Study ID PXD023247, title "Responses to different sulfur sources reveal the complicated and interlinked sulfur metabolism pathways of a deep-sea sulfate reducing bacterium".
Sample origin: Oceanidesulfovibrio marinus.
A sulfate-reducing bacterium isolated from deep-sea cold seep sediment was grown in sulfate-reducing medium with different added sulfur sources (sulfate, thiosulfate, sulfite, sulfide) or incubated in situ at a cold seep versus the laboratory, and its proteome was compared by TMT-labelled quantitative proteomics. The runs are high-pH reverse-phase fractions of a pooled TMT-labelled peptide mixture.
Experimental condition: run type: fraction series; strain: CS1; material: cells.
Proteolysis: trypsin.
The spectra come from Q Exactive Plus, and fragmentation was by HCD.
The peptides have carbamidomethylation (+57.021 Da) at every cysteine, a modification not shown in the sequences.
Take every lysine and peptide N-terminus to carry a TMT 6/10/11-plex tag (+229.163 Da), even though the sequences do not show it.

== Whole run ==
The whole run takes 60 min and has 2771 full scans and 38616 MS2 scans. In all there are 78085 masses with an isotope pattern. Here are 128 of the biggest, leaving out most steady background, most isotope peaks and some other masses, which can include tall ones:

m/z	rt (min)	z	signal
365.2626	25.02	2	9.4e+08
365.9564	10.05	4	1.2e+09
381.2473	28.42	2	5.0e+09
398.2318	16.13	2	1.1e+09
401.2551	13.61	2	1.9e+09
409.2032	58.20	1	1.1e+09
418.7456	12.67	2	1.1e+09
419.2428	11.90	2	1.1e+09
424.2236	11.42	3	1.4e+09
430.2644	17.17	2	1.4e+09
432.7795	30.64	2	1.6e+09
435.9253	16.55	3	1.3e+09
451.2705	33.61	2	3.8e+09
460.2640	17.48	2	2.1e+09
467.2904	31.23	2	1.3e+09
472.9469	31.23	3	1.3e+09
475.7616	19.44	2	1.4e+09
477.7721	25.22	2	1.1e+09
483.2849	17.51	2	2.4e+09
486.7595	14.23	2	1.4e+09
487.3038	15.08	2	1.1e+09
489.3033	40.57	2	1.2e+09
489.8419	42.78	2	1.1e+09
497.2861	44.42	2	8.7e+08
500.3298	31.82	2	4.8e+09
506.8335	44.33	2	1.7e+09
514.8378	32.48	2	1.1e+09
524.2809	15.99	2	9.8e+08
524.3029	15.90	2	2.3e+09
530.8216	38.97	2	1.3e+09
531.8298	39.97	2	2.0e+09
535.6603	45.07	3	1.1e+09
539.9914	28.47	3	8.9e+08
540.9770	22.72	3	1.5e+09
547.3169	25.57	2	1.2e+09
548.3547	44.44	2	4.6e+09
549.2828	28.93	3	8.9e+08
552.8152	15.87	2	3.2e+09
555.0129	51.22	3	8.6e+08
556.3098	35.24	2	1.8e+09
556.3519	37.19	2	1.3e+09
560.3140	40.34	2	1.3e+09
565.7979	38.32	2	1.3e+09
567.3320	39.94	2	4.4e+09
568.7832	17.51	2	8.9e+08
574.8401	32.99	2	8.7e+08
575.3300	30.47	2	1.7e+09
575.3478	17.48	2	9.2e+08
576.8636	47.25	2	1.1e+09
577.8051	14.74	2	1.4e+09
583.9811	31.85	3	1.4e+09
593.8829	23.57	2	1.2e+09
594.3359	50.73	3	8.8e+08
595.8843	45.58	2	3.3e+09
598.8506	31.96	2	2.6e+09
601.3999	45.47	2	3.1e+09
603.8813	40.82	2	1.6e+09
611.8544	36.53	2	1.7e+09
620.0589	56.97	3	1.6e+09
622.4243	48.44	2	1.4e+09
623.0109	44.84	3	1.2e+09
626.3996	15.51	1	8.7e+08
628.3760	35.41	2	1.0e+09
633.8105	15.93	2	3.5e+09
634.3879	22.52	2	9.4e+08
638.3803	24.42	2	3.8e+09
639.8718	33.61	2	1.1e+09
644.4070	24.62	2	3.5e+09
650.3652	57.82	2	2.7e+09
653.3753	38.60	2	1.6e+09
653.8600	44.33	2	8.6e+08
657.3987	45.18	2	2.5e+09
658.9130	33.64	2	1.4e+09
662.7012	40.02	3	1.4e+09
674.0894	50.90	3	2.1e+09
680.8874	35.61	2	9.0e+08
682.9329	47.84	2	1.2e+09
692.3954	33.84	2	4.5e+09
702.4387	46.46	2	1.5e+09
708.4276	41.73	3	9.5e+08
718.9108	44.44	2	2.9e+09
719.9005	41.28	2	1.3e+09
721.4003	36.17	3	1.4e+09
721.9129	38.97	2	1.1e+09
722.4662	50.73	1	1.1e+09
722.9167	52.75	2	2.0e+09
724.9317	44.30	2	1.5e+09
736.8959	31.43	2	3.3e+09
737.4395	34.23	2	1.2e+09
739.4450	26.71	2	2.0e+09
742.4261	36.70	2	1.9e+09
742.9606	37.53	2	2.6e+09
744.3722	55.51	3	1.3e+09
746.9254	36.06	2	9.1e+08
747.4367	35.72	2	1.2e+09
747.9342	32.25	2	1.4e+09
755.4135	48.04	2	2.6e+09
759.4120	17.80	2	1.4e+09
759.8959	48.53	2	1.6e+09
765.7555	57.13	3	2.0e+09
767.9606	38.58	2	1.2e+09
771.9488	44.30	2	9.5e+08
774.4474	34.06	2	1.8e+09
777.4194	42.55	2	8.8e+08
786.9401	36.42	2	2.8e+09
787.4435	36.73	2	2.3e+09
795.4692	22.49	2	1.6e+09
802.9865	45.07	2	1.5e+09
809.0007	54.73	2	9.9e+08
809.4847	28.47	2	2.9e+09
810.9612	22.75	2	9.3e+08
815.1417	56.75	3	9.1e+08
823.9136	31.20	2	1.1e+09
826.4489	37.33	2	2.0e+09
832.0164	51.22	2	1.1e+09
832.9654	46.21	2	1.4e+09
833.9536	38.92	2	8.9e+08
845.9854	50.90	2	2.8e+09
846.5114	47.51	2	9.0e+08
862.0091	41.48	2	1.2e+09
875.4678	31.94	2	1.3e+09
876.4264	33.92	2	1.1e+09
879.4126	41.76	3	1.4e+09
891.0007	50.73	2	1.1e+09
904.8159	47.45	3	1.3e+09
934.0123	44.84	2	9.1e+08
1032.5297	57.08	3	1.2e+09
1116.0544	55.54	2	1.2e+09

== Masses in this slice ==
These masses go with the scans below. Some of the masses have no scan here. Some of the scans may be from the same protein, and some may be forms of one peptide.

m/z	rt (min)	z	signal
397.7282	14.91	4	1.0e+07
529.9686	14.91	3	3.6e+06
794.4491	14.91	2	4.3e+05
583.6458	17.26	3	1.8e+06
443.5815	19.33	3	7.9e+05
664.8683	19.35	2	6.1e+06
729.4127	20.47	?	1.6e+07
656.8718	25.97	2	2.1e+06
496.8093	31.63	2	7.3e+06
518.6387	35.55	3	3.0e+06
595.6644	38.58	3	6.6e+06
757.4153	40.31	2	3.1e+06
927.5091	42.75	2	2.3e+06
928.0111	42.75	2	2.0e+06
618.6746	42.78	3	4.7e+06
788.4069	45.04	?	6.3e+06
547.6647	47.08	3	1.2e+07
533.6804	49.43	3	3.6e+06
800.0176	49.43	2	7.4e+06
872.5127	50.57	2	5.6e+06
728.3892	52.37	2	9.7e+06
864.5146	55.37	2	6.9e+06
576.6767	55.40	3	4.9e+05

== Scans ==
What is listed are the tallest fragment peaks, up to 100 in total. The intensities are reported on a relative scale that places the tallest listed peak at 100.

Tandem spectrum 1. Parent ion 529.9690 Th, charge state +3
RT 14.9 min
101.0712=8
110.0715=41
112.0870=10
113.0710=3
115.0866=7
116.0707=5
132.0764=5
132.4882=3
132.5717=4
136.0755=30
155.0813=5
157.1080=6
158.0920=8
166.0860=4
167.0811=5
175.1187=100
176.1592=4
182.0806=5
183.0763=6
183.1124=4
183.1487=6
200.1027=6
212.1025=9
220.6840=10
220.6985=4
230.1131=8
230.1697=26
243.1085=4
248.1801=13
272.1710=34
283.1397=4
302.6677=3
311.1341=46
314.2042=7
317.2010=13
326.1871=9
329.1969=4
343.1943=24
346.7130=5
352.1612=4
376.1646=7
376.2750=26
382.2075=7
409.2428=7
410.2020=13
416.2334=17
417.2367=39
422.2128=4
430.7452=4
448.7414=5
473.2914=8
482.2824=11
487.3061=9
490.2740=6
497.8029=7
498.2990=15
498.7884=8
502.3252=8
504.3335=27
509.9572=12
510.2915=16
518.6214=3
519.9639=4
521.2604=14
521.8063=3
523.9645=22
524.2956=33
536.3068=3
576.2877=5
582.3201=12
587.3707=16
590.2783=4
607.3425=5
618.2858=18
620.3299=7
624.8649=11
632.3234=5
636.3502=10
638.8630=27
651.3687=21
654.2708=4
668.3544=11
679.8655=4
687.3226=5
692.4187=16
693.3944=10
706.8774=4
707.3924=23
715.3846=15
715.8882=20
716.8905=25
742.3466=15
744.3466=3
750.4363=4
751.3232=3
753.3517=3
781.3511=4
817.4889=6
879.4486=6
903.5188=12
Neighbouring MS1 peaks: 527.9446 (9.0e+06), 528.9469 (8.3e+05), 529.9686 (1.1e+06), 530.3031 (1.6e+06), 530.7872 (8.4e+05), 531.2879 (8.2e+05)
Identified fragments: 110.0715 imm. H | 112.0870 imm. R-NH3 | 157.1080 y1-H2O | 158.0920 y1-NH3 | 175.1187 y1 | 230.1697 intact tag | 317.2010 b1 | 343.1943 b4²⁺ | 346.7130 y6²⁺ | 382.2075 internal NPIG | 448.7414 b6²⁺ | 482.2824 y4 | 523.9645 p-H2O³⁺ | 524.2956 p-NH3³⁺ | 582.3201 b9²⁺ | 636.3502 y11²⁺ | 638.8630 b10²⁺ | 668.3544 b4-NH3 | 692.4187 y6 | 707.3924 b11²⁺ | 879.4486 b6-NH3 | 903.5188 y8
Call: SPDRPNPIGLHR (0.99)
Protein: tRNA (N6-threonylcarbamoyladenosine(37)-N6)-methyltransferase TrmO (tsaA, A0A6P1ZH42)

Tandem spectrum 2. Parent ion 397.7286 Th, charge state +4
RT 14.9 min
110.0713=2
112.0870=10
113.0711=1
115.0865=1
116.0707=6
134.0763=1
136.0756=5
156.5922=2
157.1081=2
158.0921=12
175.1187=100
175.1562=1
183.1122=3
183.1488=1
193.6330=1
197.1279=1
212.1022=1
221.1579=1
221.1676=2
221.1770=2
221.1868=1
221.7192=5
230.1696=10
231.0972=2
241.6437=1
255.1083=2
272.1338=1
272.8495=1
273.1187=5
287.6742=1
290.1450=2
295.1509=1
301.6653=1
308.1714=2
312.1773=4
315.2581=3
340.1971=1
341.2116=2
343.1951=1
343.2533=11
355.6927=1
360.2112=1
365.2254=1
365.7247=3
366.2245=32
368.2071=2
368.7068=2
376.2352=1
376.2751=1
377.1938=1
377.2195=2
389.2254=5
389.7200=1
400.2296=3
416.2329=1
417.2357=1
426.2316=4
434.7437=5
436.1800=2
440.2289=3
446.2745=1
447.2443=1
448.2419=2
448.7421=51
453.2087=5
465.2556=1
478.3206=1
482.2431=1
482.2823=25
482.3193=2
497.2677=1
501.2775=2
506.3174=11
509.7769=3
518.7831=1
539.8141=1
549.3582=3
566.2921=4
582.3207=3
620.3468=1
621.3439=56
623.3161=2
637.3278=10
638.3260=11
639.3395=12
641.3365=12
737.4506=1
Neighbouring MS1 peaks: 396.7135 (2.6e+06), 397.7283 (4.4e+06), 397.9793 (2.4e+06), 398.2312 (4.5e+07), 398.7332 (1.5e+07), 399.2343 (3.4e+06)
The same neutral mass as scan 1, at another charge and at about the same time. The peaks in common include that scan's b4²⁺, b6²⁺, b9²⁺, y1 and y4.
Identified fragments: 110.0713 imm. H | 112.0870 imm. R-NH3 | 156.5922 y2²⁺ | 157.1081 y1-H2O | 158.0921 y1-NH3 | 175.1187 y1 | 212.1022 internal PN | 230.1696 intact tag | 241.6437 y4²⁺ | 272.1338 internal DR | 295.1509 y2-NH3 | 308.1714 internal GLH | 312.1773 y2 | 343.1951 b4²⁺ | 440.2289 b6-NH3²⁺ | 448.7421 b6²⁺ | 465.2556 y4-NH3 | 482.2823 y4 | 497.2677 b7²⁺ | 582.3207 b9²⁺
Call: SPDRPNPIGLHR (0.98)
Protein: tRNA (N6-threonylcarbamoyladenosine(37)-N6)-methyltransferase TrmO (tsaA, A0A6P1ZH42)

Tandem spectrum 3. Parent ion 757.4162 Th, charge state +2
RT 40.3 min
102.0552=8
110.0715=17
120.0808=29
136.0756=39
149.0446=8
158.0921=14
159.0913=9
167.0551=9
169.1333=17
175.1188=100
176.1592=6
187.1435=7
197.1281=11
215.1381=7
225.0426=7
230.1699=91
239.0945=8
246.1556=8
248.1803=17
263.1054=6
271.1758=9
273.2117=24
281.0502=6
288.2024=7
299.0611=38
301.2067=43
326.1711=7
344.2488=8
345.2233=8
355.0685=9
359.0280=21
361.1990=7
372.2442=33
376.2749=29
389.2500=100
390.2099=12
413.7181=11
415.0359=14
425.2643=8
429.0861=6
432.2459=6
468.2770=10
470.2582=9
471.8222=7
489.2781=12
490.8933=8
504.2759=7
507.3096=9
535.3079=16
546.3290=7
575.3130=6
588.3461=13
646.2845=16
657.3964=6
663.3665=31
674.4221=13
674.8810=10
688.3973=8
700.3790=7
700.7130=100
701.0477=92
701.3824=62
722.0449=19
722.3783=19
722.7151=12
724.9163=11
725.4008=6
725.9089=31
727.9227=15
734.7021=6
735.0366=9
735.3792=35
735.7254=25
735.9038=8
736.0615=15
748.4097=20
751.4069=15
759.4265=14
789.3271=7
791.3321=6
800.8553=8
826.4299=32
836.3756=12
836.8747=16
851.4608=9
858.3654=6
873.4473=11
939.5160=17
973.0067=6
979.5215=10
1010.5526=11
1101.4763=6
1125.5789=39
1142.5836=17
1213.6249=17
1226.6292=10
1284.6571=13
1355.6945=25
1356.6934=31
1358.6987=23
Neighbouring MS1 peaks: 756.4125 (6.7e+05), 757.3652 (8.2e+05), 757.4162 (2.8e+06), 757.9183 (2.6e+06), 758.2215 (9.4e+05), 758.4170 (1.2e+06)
Identified fragments: 136.0756 imm. Y | 158.0921 y1-NH3 | 175.1188 y1 | 230.1699 intact tag | 271.1758 y2-NH3 | 273.2117 a1 | 288.2024 y2 | 301.2067 b1 | 344.2488 a2 | 372.2442 b2 | 389.2500 y3 | 504.2759 y4 | 507.3096 a3 | 535.3079 b3 | 575.3130 y5 | 663.3665 b4 | 688.3973 y6 | 748.4097 p-H2O²⁺ | 826.4299 b5 | 851.4608 y7 | 939.5160 b6 | 979.5215 y8 | 1010.5526 b7 | 1125.5789 b8 | 1142.5836 y9 | 1213.6249 y10 | 1226.6292 b9
Call: AAYQYLADTIR (0.99)
Protein: Demethylmenaquinone methyltransferase (menG, A0A6M4XEQ6)

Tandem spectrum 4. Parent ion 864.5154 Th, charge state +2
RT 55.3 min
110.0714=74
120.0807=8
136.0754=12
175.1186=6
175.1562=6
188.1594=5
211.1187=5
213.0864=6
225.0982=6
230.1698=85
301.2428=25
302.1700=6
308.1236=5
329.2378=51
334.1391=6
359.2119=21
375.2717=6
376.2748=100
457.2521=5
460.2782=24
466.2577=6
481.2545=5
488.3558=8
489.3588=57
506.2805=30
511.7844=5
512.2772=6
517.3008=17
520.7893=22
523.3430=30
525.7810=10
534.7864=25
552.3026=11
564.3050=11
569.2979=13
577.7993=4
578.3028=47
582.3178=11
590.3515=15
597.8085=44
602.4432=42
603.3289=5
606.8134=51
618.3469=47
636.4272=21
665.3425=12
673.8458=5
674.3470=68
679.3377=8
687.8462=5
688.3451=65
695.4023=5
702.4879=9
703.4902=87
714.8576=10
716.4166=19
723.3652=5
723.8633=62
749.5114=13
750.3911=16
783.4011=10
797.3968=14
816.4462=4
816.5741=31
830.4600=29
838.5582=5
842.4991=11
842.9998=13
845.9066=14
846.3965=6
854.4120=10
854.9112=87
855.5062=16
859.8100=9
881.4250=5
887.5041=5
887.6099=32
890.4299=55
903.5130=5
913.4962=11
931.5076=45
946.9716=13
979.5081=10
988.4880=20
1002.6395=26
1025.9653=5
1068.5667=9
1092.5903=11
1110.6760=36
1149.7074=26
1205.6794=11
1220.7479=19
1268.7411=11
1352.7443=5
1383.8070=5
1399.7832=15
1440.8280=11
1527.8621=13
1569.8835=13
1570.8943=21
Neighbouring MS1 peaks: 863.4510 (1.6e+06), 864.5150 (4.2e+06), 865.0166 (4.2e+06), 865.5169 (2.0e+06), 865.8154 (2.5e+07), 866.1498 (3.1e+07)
Identified fragments: 120.0807 imm. F | 136.0754 imm. Y | 230.1698 intact tag | 301.2428 a1 | 329.2378 b1 | 376.2748 y1 | 460.2782 b2 | 517.3008 b3 | 523.3430 y2 | 590.3515 a4 | 618.3469 b4 | 636.4272 y3 | 749.5114 y4 | 816.4462 b6 | 855.5062 p-H2O²⁺ | 979.5081 b7 | 1092.5903 b8 | 1110.6760 y7 | 1205.6794 b9 | 1268.7411 y9 | 1352.7443 b10 | 1399.7832 y10
Call: VMGTPTYLLFK (0.99)
Protein: Thioredoxin 1 (E8L03_17320, A0ABX6NK26)

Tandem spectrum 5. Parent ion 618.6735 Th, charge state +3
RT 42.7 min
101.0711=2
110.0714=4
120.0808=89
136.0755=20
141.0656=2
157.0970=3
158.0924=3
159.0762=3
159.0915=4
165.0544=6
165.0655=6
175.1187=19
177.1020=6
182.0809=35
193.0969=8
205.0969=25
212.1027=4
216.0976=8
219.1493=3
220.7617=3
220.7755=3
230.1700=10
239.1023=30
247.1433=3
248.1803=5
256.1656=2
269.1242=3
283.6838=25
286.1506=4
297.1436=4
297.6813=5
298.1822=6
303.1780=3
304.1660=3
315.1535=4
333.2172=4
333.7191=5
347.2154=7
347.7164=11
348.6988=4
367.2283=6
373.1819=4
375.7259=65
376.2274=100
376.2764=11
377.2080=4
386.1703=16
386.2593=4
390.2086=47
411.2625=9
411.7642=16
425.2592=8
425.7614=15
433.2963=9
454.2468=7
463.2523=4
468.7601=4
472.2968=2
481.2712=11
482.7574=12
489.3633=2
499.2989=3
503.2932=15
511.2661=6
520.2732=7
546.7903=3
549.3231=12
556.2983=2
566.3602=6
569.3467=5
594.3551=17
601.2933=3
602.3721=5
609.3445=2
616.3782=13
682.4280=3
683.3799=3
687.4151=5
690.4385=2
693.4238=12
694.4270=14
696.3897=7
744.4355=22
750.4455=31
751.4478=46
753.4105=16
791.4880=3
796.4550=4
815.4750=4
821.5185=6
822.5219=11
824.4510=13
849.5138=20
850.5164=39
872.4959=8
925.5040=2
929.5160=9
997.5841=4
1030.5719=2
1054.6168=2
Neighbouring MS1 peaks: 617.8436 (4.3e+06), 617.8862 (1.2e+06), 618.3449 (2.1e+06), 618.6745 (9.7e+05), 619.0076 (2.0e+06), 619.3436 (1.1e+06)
Identified fragments: 101.0711 imm. Q | 120.0808 imm. F | 136.0755 imm. Y | 158.0924 y1-NH3 | 175.1187 y1 | 216.0976 internal TGG | 230.1700 intact tag | 286.1506 y2-NH3 | 303.1780 y2 | 373.1819 y3-NH3 | 386.2593 b2 | 390.2086 y3 | 503.2932 y4 | 549.3231 b3 | 616.3782 y5 | 687.4151 y6 | 696.3897 b4 | 744.4355 y7 | 753.4105 b5 | 796.4550 a6 | 815.4750 y8 | 824.4510 b6 | 872.4959 y9 | 925.5040 b7 | 929.5160 y10 | 1030.5719 y11
Call: GVYFGATGGAGALLSQR (0.99)
Protein: Fe-S-containing hydro-lyase (DQK91_21625, A0A6P1ZAK1)

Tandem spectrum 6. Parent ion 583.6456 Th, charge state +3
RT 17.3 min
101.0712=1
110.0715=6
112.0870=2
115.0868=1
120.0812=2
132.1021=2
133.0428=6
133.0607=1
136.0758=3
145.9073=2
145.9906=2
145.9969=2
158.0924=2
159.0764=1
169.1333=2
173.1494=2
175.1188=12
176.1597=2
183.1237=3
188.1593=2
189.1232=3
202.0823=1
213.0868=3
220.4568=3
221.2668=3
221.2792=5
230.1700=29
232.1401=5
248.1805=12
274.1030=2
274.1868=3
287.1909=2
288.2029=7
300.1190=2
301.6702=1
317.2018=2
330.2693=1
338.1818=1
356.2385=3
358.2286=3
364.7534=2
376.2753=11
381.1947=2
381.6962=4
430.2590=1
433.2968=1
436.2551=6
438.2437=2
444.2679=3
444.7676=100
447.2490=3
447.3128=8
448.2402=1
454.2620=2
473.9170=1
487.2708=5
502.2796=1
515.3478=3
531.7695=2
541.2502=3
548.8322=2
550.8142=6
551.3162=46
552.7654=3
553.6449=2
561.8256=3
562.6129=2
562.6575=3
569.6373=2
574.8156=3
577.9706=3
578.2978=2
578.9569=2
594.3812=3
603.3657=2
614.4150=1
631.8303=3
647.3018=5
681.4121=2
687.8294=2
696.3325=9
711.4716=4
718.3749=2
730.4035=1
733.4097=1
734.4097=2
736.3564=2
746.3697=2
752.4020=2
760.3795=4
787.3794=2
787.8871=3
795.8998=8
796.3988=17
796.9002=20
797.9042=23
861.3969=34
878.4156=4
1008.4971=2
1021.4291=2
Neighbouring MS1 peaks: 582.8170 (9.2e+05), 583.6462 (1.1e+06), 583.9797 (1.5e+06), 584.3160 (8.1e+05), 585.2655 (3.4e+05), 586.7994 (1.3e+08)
Identified fragments: 112.0870 imm. R-NH3 | 133.0428 imm. C(cam) | 230.1700 intact tag | 287.1909 b1 | 356.2385 y4-NH3²⁺ | 358.2286 b2 | 364.7534 y4²⁺ | 376.2753 y1 | 436.2551 y5-NH3²⁺ | 444.7676 y5²⁺ | 487.2708 b3 | 502.2796 y6²⁺ | 515.3478 y2-NH3 | 577.9706 p-NH3³⁺ | 614.4150 y3-NH3 | 631.8303 y8²⁺ | 647.3018 b4 | 711.4716 y4-NH3 | 718.3749 a5 | 746.3697 b5 | 861.3969 b6 | 1021.4291 b7
Call: GAECVDCPVRK (0.99)
Protein: histidine kinase (E8L03_04990, A0ABX6NEU9)

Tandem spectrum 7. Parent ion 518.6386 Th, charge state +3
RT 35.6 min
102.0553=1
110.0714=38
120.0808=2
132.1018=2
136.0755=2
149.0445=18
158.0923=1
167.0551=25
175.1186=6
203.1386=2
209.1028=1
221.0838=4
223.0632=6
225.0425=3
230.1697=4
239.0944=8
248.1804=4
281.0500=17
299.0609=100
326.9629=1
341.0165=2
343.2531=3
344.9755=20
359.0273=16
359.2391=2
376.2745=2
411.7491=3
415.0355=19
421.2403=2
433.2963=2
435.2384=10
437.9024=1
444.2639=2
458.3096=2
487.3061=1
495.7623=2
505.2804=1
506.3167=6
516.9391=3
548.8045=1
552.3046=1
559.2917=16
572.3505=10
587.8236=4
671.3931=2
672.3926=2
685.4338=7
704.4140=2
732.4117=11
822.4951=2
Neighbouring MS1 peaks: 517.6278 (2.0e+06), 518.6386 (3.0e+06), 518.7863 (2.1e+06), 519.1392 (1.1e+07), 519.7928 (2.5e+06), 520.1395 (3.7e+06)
Identified fragments: 102.0553 imm. E | 110.0714 imm. H | 136.0755 imm. Y | 158.0923 y1-NH3 | 175.1186 y1 | 230.1697 intact tag | 343.2531 b1 | 359.2391 y3 | 411.7491 y7²⁺ | 435.2384 b5²⁺ | 458.3096 y4 | 506.3167 b2 | 548.8045 b7²⁺ | 572.3505 y5 | 685.4338 y6 | 704.4140 a4 | 732.4117 b4 | 822.4951 y7
Call: LYPEHLNVALR (0.99)
Protein: Sigma-54-dependent Fis family transcriptional regulator (DQK91_17875, A0A6P1ZBT4)

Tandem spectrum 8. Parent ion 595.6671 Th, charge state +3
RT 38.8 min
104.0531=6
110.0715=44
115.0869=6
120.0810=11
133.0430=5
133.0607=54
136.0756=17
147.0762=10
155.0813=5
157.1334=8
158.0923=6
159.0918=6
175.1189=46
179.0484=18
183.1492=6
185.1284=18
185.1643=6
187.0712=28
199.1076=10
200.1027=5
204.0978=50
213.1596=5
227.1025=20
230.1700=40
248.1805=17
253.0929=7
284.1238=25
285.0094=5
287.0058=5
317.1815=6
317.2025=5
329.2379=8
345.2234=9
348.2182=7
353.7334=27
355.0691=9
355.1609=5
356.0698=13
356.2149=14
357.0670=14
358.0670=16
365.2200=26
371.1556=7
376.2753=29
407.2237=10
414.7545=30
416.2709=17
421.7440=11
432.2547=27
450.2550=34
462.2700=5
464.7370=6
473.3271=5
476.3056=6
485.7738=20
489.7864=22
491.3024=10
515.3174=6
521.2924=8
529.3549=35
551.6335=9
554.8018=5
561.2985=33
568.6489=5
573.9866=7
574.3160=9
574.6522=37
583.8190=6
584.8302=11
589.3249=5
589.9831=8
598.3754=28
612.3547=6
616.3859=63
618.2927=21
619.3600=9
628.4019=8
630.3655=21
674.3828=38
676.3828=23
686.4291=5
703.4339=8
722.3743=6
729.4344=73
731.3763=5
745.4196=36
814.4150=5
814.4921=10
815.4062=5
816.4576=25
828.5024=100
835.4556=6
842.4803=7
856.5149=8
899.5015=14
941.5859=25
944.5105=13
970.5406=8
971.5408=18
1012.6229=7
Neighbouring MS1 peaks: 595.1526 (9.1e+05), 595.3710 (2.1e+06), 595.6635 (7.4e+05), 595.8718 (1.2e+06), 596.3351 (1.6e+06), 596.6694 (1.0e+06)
Identified fragments: 110.0715 imm. H | 159.0918 imm. W | 230.1700 intact tag | 329.2379 b1 | 376.2753 y1 | 407.2237 y5²⁺ | 464.7370 y6²⁺ | 491.3024 y2 | 515.3174 b2 | 554.8018 b7²⁺ | 589.3249 p-H2O³⁺ | 619.3600 y3 | 628.4019 b3 | 676.3828 y4 | 856.5149 b5 | 971.5408 b6
Call: VWILDDHGQDK with an M+1 precursor (0.90)
Protein: Thioredoxin 1 (E8L03_17320, A0ABX6NK26)

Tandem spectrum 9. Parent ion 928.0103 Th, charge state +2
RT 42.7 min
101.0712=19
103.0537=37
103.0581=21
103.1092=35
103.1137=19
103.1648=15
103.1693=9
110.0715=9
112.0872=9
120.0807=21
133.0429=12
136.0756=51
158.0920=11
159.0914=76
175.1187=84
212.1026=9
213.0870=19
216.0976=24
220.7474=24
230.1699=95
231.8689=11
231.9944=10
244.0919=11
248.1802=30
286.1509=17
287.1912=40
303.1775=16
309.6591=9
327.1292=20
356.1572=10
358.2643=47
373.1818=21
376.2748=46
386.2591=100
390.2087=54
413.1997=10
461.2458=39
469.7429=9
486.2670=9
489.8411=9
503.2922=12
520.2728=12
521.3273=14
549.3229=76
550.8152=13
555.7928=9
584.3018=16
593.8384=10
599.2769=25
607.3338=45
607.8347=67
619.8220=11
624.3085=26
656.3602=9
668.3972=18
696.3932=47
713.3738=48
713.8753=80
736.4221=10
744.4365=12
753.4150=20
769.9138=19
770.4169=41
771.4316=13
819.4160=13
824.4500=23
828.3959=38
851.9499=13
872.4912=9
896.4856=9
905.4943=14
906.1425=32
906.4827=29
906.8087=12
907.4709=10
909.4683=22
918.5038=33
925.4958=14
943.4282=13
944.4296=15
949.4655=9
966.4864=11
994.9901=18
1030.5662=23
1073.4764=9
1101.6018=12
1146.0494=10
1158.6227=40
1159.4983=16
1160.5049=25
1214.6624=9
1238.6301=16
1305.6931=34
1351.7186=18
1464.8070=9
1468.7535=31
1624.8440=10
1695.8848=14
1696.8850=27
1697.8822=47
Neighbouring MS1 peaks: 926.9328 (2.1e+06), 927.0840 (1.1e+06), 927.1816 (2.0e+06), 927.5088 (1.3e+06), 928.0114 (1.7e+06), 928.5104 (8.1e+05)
Identified fragments: 101.0712 imm. Q | 112.0872 imm. R-NH3 | 120.0807 imm. F | 136.0756 imm. Y | 158.0920 y1-NH3 | 175.1187 y1 | 216.0976 internal TGG | 230.1699 intact tag | 286.1509 y2-NH3 | 287.1912 b1 | 303.1775 y2 | 358.2643 a2 | 373.1818 y3-NH3 | 386.2591 b2 | 390.2087 y3 | 486.2670 y4-NH3 | 503.2922 y4 | 521.3273 a3 | 549.3229 b3 | 668.3972 a4 | 696.3932 b4 | 744.4365 y7 | 753.4150 b5 | 824.4500 b6 | 872.4912 y9 | 918.5038 p-H2O²⁺ | 925.4958 b7 | 1030.5662 y11 | 1101.6018 y12 | 1158.6227 y13 | 1238.6301 b12 | 1305.6931 y14 | 1351.7186 b13 | 1464.8070 b14 | 1468.7535 y15
Call: GVYFGATGGAGALLSQR with an M+1 precursor (0.99)
Protein: Fe-S-containing hydro-lyase (DQK91_21625, A0A6P1ZAK1)

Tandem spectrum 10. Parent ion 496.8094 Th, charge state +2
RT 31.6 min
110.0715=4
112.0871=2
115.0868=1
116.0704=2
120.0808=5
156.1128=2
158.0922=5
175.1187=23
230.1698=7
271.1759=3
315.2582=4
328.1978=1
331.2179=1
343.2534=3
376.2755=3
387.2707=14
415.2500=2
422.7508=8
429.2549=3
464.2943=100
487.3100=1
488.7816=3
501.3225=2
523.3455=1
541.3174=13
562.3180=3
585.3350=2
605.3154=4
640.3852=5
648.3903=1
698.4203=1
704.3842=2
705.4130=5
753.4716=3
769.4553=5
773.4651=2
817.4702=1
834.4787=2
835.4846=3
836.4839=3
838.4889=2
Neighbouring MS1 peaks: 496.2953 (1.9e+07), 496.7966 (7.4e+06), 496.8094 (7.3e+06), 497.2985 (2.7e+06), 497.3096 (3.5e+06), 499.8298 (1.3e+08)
Identified fragments: 112.0871 imm. R-NH3 | 120.0808 imm. F | 158.0922 y1-NH3 | 175.1187 y1 | 230.1698 intact tag | 271.1759 y2-NH3 | 328.1978 y3-NH3 | 331.2179 b1 | 501.3225 b3 | 648.3903 b4 | 705.4130 b5
Call: TVAFGIR (0.98)
Protein: Demethylmenaquinone methyltransferase (menG, A0A6M4XEQ6)

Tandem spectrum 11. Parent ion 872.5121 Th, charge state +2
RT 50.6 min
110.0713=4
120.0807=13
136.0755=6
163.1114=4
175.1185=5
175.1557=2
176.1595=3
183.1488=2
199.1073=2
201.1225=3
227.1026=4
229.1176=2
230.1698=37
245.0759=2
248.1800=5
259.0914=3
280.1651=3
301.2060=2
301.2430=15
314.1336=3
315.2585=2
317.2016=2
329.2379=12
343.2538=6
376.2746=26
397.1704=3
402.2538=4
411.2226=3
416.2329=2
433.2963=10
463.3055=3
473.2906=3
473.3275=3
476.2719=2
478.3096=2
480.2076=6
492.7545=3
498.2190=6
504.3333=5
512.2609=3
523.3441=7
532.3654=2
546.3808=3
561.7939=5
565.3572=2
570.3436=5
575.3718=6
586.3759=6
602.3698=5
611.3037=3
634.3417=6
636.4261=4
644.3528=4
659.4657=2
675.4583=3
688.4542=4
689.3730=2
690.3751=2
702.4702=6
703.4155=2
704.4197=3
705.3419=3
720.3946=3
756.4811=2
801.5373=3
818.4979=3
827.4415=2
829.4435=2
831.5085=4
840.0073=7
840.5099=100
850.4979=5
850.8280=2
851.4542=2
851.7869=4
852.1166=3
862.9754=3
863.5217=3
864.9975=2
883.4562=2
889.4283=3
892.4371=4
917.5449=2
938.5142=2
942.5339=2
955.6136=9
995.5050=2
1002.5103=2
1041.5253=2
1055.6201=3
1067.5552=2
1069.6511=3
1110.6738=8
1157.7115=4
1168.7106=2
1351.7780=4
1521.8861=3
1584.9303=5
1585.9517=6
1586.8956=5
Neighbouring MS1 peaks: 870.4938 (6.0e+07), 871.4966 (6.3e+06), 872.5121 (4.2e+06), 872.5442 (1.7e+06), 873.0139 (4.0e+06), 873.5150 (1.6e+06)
Compared with scan 4, the neutral mass is about 15.99 Da heavier. Recurring here: scan 4's b1, y1, y2, y3 and y7. Moved by the same mass: scan 4's b2 to 476.2719, b4 to 634.3417, b7 to 995.5050.
Identified fragments: 120.0807 imm. F | 136.0755 imm. Y | 230.1698 intact tag | 301.2430 a1 | 329.2379 b1 | 376.2746 y1 | 476.2719 b2 | 523.3441 y2 | 570.3436 b4-CH4SO | 634.3417 b4 | 636.4261 y3 | 840.5099 p-CH4SO²⁺ | 995.5050 b7 | 1110.6738 y7 | 1351.7780 y10-CH4SO
Call: VM[Oxidation]GTPTYLLFK (0.99)
Protein: Thioredoxin 1 (E8L03_17320, A0ABX6NK26)

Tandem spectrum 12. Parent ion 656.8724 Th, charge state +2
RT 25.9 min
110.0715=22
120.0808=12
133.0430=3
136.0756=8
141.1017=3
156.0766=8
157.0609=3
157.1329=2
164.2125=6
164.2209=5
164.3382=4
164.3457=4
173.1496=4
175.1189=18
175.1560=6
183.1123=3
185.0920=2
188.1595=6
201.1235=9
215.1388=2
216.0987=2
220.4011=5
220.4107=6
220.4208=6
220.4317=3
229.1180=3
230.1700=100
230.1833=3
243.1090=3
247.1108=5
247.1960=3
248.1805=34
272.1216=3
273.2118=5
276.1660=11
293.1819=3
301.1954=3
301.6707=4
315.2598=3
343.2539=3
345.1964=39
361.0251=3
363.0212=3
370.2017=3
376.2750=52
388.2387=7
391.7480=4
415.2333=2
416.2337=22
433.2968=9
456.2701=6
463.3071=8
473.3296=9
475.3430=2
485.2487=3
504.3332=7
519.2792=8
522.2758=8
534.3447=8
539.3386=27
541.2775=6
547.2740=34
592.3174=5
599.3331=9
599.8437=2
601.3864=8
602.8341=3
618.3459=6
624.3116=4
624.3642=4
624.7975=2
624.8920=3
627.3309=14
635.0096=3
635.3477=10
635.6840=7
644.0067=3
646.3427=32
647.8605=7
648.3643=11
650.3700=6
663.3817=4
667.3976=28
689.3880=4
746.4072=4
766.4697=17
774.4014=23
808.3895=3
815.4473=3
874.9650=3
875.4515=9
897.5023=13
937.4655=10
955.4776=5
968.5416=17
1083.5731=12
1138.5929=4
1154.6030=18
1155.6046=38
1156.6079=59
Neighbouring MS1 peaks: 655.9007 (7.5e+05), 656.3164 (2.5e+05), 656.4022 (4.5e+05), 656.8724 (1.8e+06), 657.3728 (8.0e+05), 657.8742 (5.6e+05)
Identified fragments: 136.0756 imm. Y | 230.1700 intact tag | 345.1964 b1 | 376.2750 y1 | 388.2387 a2 | 416.2337 b2 | 519.2792 a3 | 539.3386 y2 | 547.2740 b3 | 618.3459 a4 | 646.3427 b4 | 647.8605 p-H2O²⁺ | 648.3643 p-H2O²⁺ isotope | 650.3700 y3-NH3 | 667.3976 y3 | 746.4072 a5 | 766.4697 y4 | 774.4014 b5 | 897.5023 y5 | 937.4655 b6 | 968.5416 y6
Call: DAMVQYK (0.99)
Protein: Fe-S-containing hydro-lyase (DQK91_21625, A0A6P1ZAK1)

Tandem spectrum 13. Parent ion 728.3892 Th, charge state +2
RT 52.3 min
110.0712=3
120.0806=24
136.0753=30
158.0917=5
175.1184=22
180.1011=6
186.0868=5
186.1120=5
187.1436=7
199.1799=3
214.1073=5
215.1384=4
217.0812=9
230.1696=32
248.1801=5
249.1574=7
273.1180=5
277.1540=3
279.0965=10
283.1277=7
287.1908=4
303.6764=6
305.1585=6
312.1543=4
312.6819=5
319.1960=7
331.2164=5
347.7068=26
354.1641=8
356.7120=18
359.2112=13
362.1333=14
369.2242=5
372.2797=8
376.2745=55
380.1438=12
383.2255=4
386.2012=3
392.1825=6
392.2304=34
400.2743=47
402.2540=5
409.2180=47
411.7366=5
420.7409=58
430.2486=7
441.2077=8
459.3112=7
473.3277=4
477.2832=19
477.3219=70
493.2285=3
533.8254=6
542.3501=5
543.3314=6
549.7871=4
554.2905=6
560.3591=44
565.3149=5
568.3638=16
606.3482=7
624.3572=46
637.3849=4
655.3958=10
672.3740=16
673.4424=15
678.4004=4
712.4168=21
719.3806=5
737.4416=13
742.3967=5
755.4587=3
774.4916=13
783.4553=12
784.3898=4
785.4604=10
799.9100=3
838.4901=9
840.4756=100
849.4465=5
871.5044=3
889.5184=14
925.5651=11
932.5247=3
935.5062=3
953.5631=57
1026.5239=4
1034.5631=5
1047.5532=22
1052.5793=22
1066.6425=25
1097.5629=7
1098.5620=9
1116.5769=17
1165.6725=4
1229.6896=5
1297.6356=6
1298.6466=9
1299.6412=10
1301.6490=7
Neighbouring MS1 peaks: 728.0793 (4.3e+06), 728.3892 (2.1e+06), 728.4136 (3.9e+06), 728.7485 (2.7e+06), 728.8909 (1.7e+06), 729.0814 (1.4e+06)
Identified fragments: 120.0806 imm. F | 158.0917 y1-NH3 | 175.1184 y1 | 230.1696 intact tag | 305.1585 y2-NH3 | 331.2164 a1 | 359.2112 b1 | 402.2540 a2 | 409.2180 y3 | 430.2486 b2 | 543.3314 b3 | 672.3740 b4 | 719.3806 p-H2O²⁺ | 784.3898 y6 | 785.4604 b5 | 932.5247 b6 | 1026.5239 y8 | 1047.5532 b7 | 1097.5629 y9 | 1098.5620 y9 isotope | 1116.5769 b8-H2O
Call: EALELFDSFR (0.99)
Protein: histidine kinase (E8L03_04990, A0ABX6NEU9)

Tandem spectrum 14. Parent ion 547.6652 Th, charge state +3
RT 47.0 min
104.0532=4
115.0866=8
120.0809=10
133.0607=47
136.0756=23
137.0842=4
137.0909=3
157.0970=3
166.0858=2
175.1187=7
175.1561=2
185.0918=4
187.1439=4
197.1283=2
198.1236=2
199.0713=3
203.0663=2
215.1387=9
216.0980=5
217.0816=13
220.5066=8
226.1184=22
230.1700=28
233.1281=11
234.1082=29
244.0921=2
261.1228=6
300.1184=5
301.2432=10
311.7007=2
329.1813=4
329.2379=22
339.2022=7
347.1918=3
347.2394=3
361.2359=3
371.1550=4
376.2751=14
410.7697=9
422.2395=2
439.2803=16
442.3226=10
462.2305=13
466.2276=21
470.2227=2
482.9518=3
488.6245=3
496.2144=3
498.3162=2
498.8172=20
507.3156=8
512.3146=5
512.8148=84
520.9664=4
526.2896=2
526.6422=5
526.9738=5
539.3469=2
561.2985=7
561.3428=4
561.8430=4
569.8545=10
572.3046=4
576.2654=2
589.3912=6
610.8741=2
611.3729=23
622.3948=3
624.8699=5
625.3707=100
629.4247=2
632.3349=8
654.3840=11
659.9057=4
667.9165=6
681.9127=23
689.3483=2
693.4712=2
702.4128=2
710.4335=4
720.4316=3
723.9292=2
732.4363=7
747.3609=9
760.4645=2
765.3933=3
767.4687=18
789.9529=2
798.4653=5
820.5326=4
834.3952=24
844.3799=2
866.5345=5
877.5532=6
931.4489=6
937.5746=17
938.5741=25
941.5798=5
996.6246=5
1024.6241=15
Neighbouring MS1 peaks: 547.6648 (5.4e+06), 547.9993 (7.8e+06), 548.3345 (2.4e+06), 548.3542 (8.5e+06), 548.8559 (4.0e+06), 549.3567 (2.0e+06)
Identified fragments: none made
Call: none found

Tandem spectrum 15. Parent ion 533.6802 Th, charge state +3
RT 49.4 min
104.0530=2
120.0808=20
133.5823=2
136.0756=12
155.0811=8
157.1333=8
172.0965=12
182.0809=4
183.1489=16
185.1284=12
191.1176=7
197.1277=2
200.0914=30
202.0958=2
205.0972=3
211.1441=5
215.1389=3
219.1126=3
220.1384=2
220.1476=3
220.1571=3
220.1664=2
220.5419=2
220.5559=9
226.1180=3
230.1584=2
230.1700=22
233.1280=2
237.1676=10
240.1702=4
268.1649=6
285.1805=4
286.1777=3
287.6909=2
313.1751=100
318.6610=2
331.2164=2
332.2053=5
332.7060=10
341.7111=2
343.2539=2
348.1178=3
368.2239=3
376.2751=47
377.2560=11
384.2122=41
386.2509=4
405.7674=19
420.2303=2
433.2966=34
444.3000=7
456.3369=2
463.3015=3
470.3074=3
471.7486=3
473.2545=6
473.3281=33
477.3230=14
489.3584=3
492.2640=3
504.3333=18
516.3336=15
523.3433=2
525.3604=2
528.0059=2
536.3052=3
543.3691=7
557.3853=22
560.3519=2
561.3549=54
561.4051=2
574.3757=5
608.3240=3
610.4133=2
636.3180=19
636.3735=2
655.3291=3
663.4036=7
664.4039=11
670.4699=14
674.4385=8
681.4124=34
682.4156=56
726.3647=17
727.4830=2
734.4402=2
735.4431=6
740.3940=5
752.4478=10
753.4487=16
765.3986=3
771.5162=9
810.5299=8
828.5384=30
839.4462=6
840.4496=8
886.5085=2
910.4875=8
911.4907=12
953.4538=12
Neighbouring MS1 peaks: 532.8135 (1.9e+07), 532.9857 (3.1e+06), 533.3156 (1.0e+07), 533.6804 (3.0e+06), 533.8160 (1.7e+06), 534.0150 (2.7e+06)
Identified fragments: 230.1700 intact tag | 268.1649 internal GPL | 331.2164 b1 | 376.2751 y1 | 386.2509 y6²⁺ | 433.2966 y2 | 444.3000 b2 | 504.3333 y3 | 528.0059 p-NH3³⁺ | 557.3853 b3 | 561.3549 y4 | 670.4699 b4 | 674.4385 y5 | 771.5162 b5 | 810.5299 b6-H2O | 828.5384 b6
Call: TLLLTGPLGAGK (0.99)
Protein: tRNA threonylcarbamoyladenosine biosynthesis protein TsaE (tsaE, A0ABX6NDQ9)

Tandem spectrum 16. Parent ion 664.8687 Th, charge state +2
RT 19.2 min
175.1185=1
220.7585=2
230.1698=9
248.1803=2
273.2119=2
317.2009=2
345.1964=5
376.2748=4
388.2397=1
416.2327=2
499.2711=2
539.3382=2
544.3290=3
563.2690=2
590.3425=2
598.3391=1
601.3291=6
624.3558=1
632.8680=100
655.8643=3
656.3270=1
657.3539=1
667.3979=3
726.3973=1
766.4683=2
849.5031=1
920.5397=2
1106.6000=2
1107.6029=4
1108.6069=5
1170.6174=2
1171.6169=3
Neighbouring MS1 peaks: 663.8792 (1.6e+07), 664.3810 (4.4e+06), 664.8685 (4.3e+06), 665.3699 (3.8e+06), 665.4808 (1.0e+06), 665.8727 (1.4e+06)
Relative to scan 12, this peptide measures about 15.99 Da heavier. Recurring here: scan 12's b1, b2, y1, y2, y3 and y4. Moved by the same mass: that scan's b3 to 563.2690.
Identified fragments: 230.1698 intact tag | 317.2009 a1 | 345.1964 b1 | 376.2748 y1 | 388.2397 a2 | 416.2327 b2 | 499.2711 b3-CH4SO | 539.3382 y2 | 563.2690 b3 | 598.3391 b4-CH4SO | 632.8680 p-CH4SO²⁺ | 655.8643 p-H2O²⁺ | 667.3979 y3 | 726.3973 b5-CH4SO | 766.4683 y4 | 849.5031 y5-CH4SO | 920.5397 y6-CH4SO
Call: DAM[Oxidation]VQYK (0.90)
Protein: Fe-S-containing hydro-lyase (DQK91_21625, A0A6P1ZAK1)

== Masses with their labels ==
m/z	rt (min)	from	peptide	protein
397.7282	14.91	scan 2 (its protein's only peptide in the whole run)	SPDRPNPIGLHR	tsaA (rests on one peptide)
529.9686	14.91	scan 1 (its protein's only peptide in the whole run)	SPDRPNPIGLHR	tsaA (rests on one peptide)
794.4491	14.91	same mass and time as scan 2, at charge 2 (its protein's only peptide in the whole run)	SPDRPNPIGLHR	tsaA (rests on one peptide)
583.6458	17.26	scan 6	GAECVDCPVRK	histidine kinase (A0ABX6NEU9)
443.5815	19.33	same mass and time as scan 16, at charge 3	DAM[Oxidation]VQYK	Fe-S-containing hydro-lyase (A0A6P1ZAK1)
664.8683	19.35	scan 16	DAM[Oxidation]VQYK	Fe-S-containing hydro-lyase (A0A6P1ZAK1)
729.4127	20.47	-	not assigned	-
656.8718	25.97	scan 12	DAMVQYK	Fe-S-containing hydro-lyase (A0A6P1ZAK1)
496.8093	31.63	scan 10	TVAFGIR	menG
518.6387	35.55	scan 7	LYPEHLNVALR	Sigma-54-dependent Fis family transcriptional regulator (A0A6P1ZBT4)
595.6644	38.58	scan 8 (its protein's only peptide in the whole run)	VWILDDHGQDK with an M+1 precursor	Thioredoxin 1 (A0ABX6NK26) (rests on one peptide)
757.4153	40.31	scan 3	AAYQYLADTIR	menG
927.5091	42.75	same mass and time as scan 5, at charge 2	GVYFGATGGAGALLSQR	Fe-S-containing hydro-lyase (A0A6P1ZAK1)
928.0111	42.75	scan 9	GVYFGATGGAGALLSQR with an M+1 precursor	Fe-S-containing hydro-lyase (A0A6P1ZAK1)
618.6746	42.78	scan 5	GVYFGATGGAGALLSQR	Fe-S-containing hydro-lyase (A0A6P1ZAK1)
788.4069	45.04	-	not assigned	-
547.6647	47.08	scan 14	not assigned	-
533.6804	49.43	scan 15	TLLLTGPLGAGK	tsaE
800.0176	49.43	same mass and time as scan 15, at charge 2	TLLLTGPLGAGK	tsaE
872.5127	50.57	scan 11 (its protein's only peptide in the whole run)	VM[Oxidation]GTPTYLLFK	Thioredoxin 1 (A0ABX6NK26) (rests on one peptide)
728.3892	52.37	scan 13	EALELFDSFR	histidine kinase (A0ABX6NEU9)
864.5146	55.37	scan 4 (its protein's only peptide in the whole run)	VMGTPTYLLFK	Thioredoxin 1 (A0ABX6NK26) (rests on one peptide)
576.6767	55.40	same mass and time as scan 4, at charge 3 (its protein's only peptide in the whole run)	VMGTPTYLLFK	Thioredoxin 1 (A0ABX6NK26) (rests on one peptide)

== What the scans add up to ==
- Scans 3 and 10: 2 peptides of Demethylmenaquinone methyltransferase (menG, A0A6M4XEQ6). These scans cover residues 111-117 and 176-186 of its 229 residues.
- Scans 4, 8 and 11: 2 peptides of Thioredoxin 1 (E8L03_17320, A0ABX6NK26). These scans cover residues 59-69 and 76-86 of its 112 residues.
- Scans 5, 9, 12 and 16: 2 peptides of Fe-S-containing hydro-lyase (DQK91_21625, A0A6P1ZAK1). These scans cover residues 112-135 of its 181 residues.
- Scans 6 and 13: 2 peptides of histidine kinase (E8L03_04990, A0ABX6NEU9). These scans cover residues 38-47 and 223-233 of its 651 residues.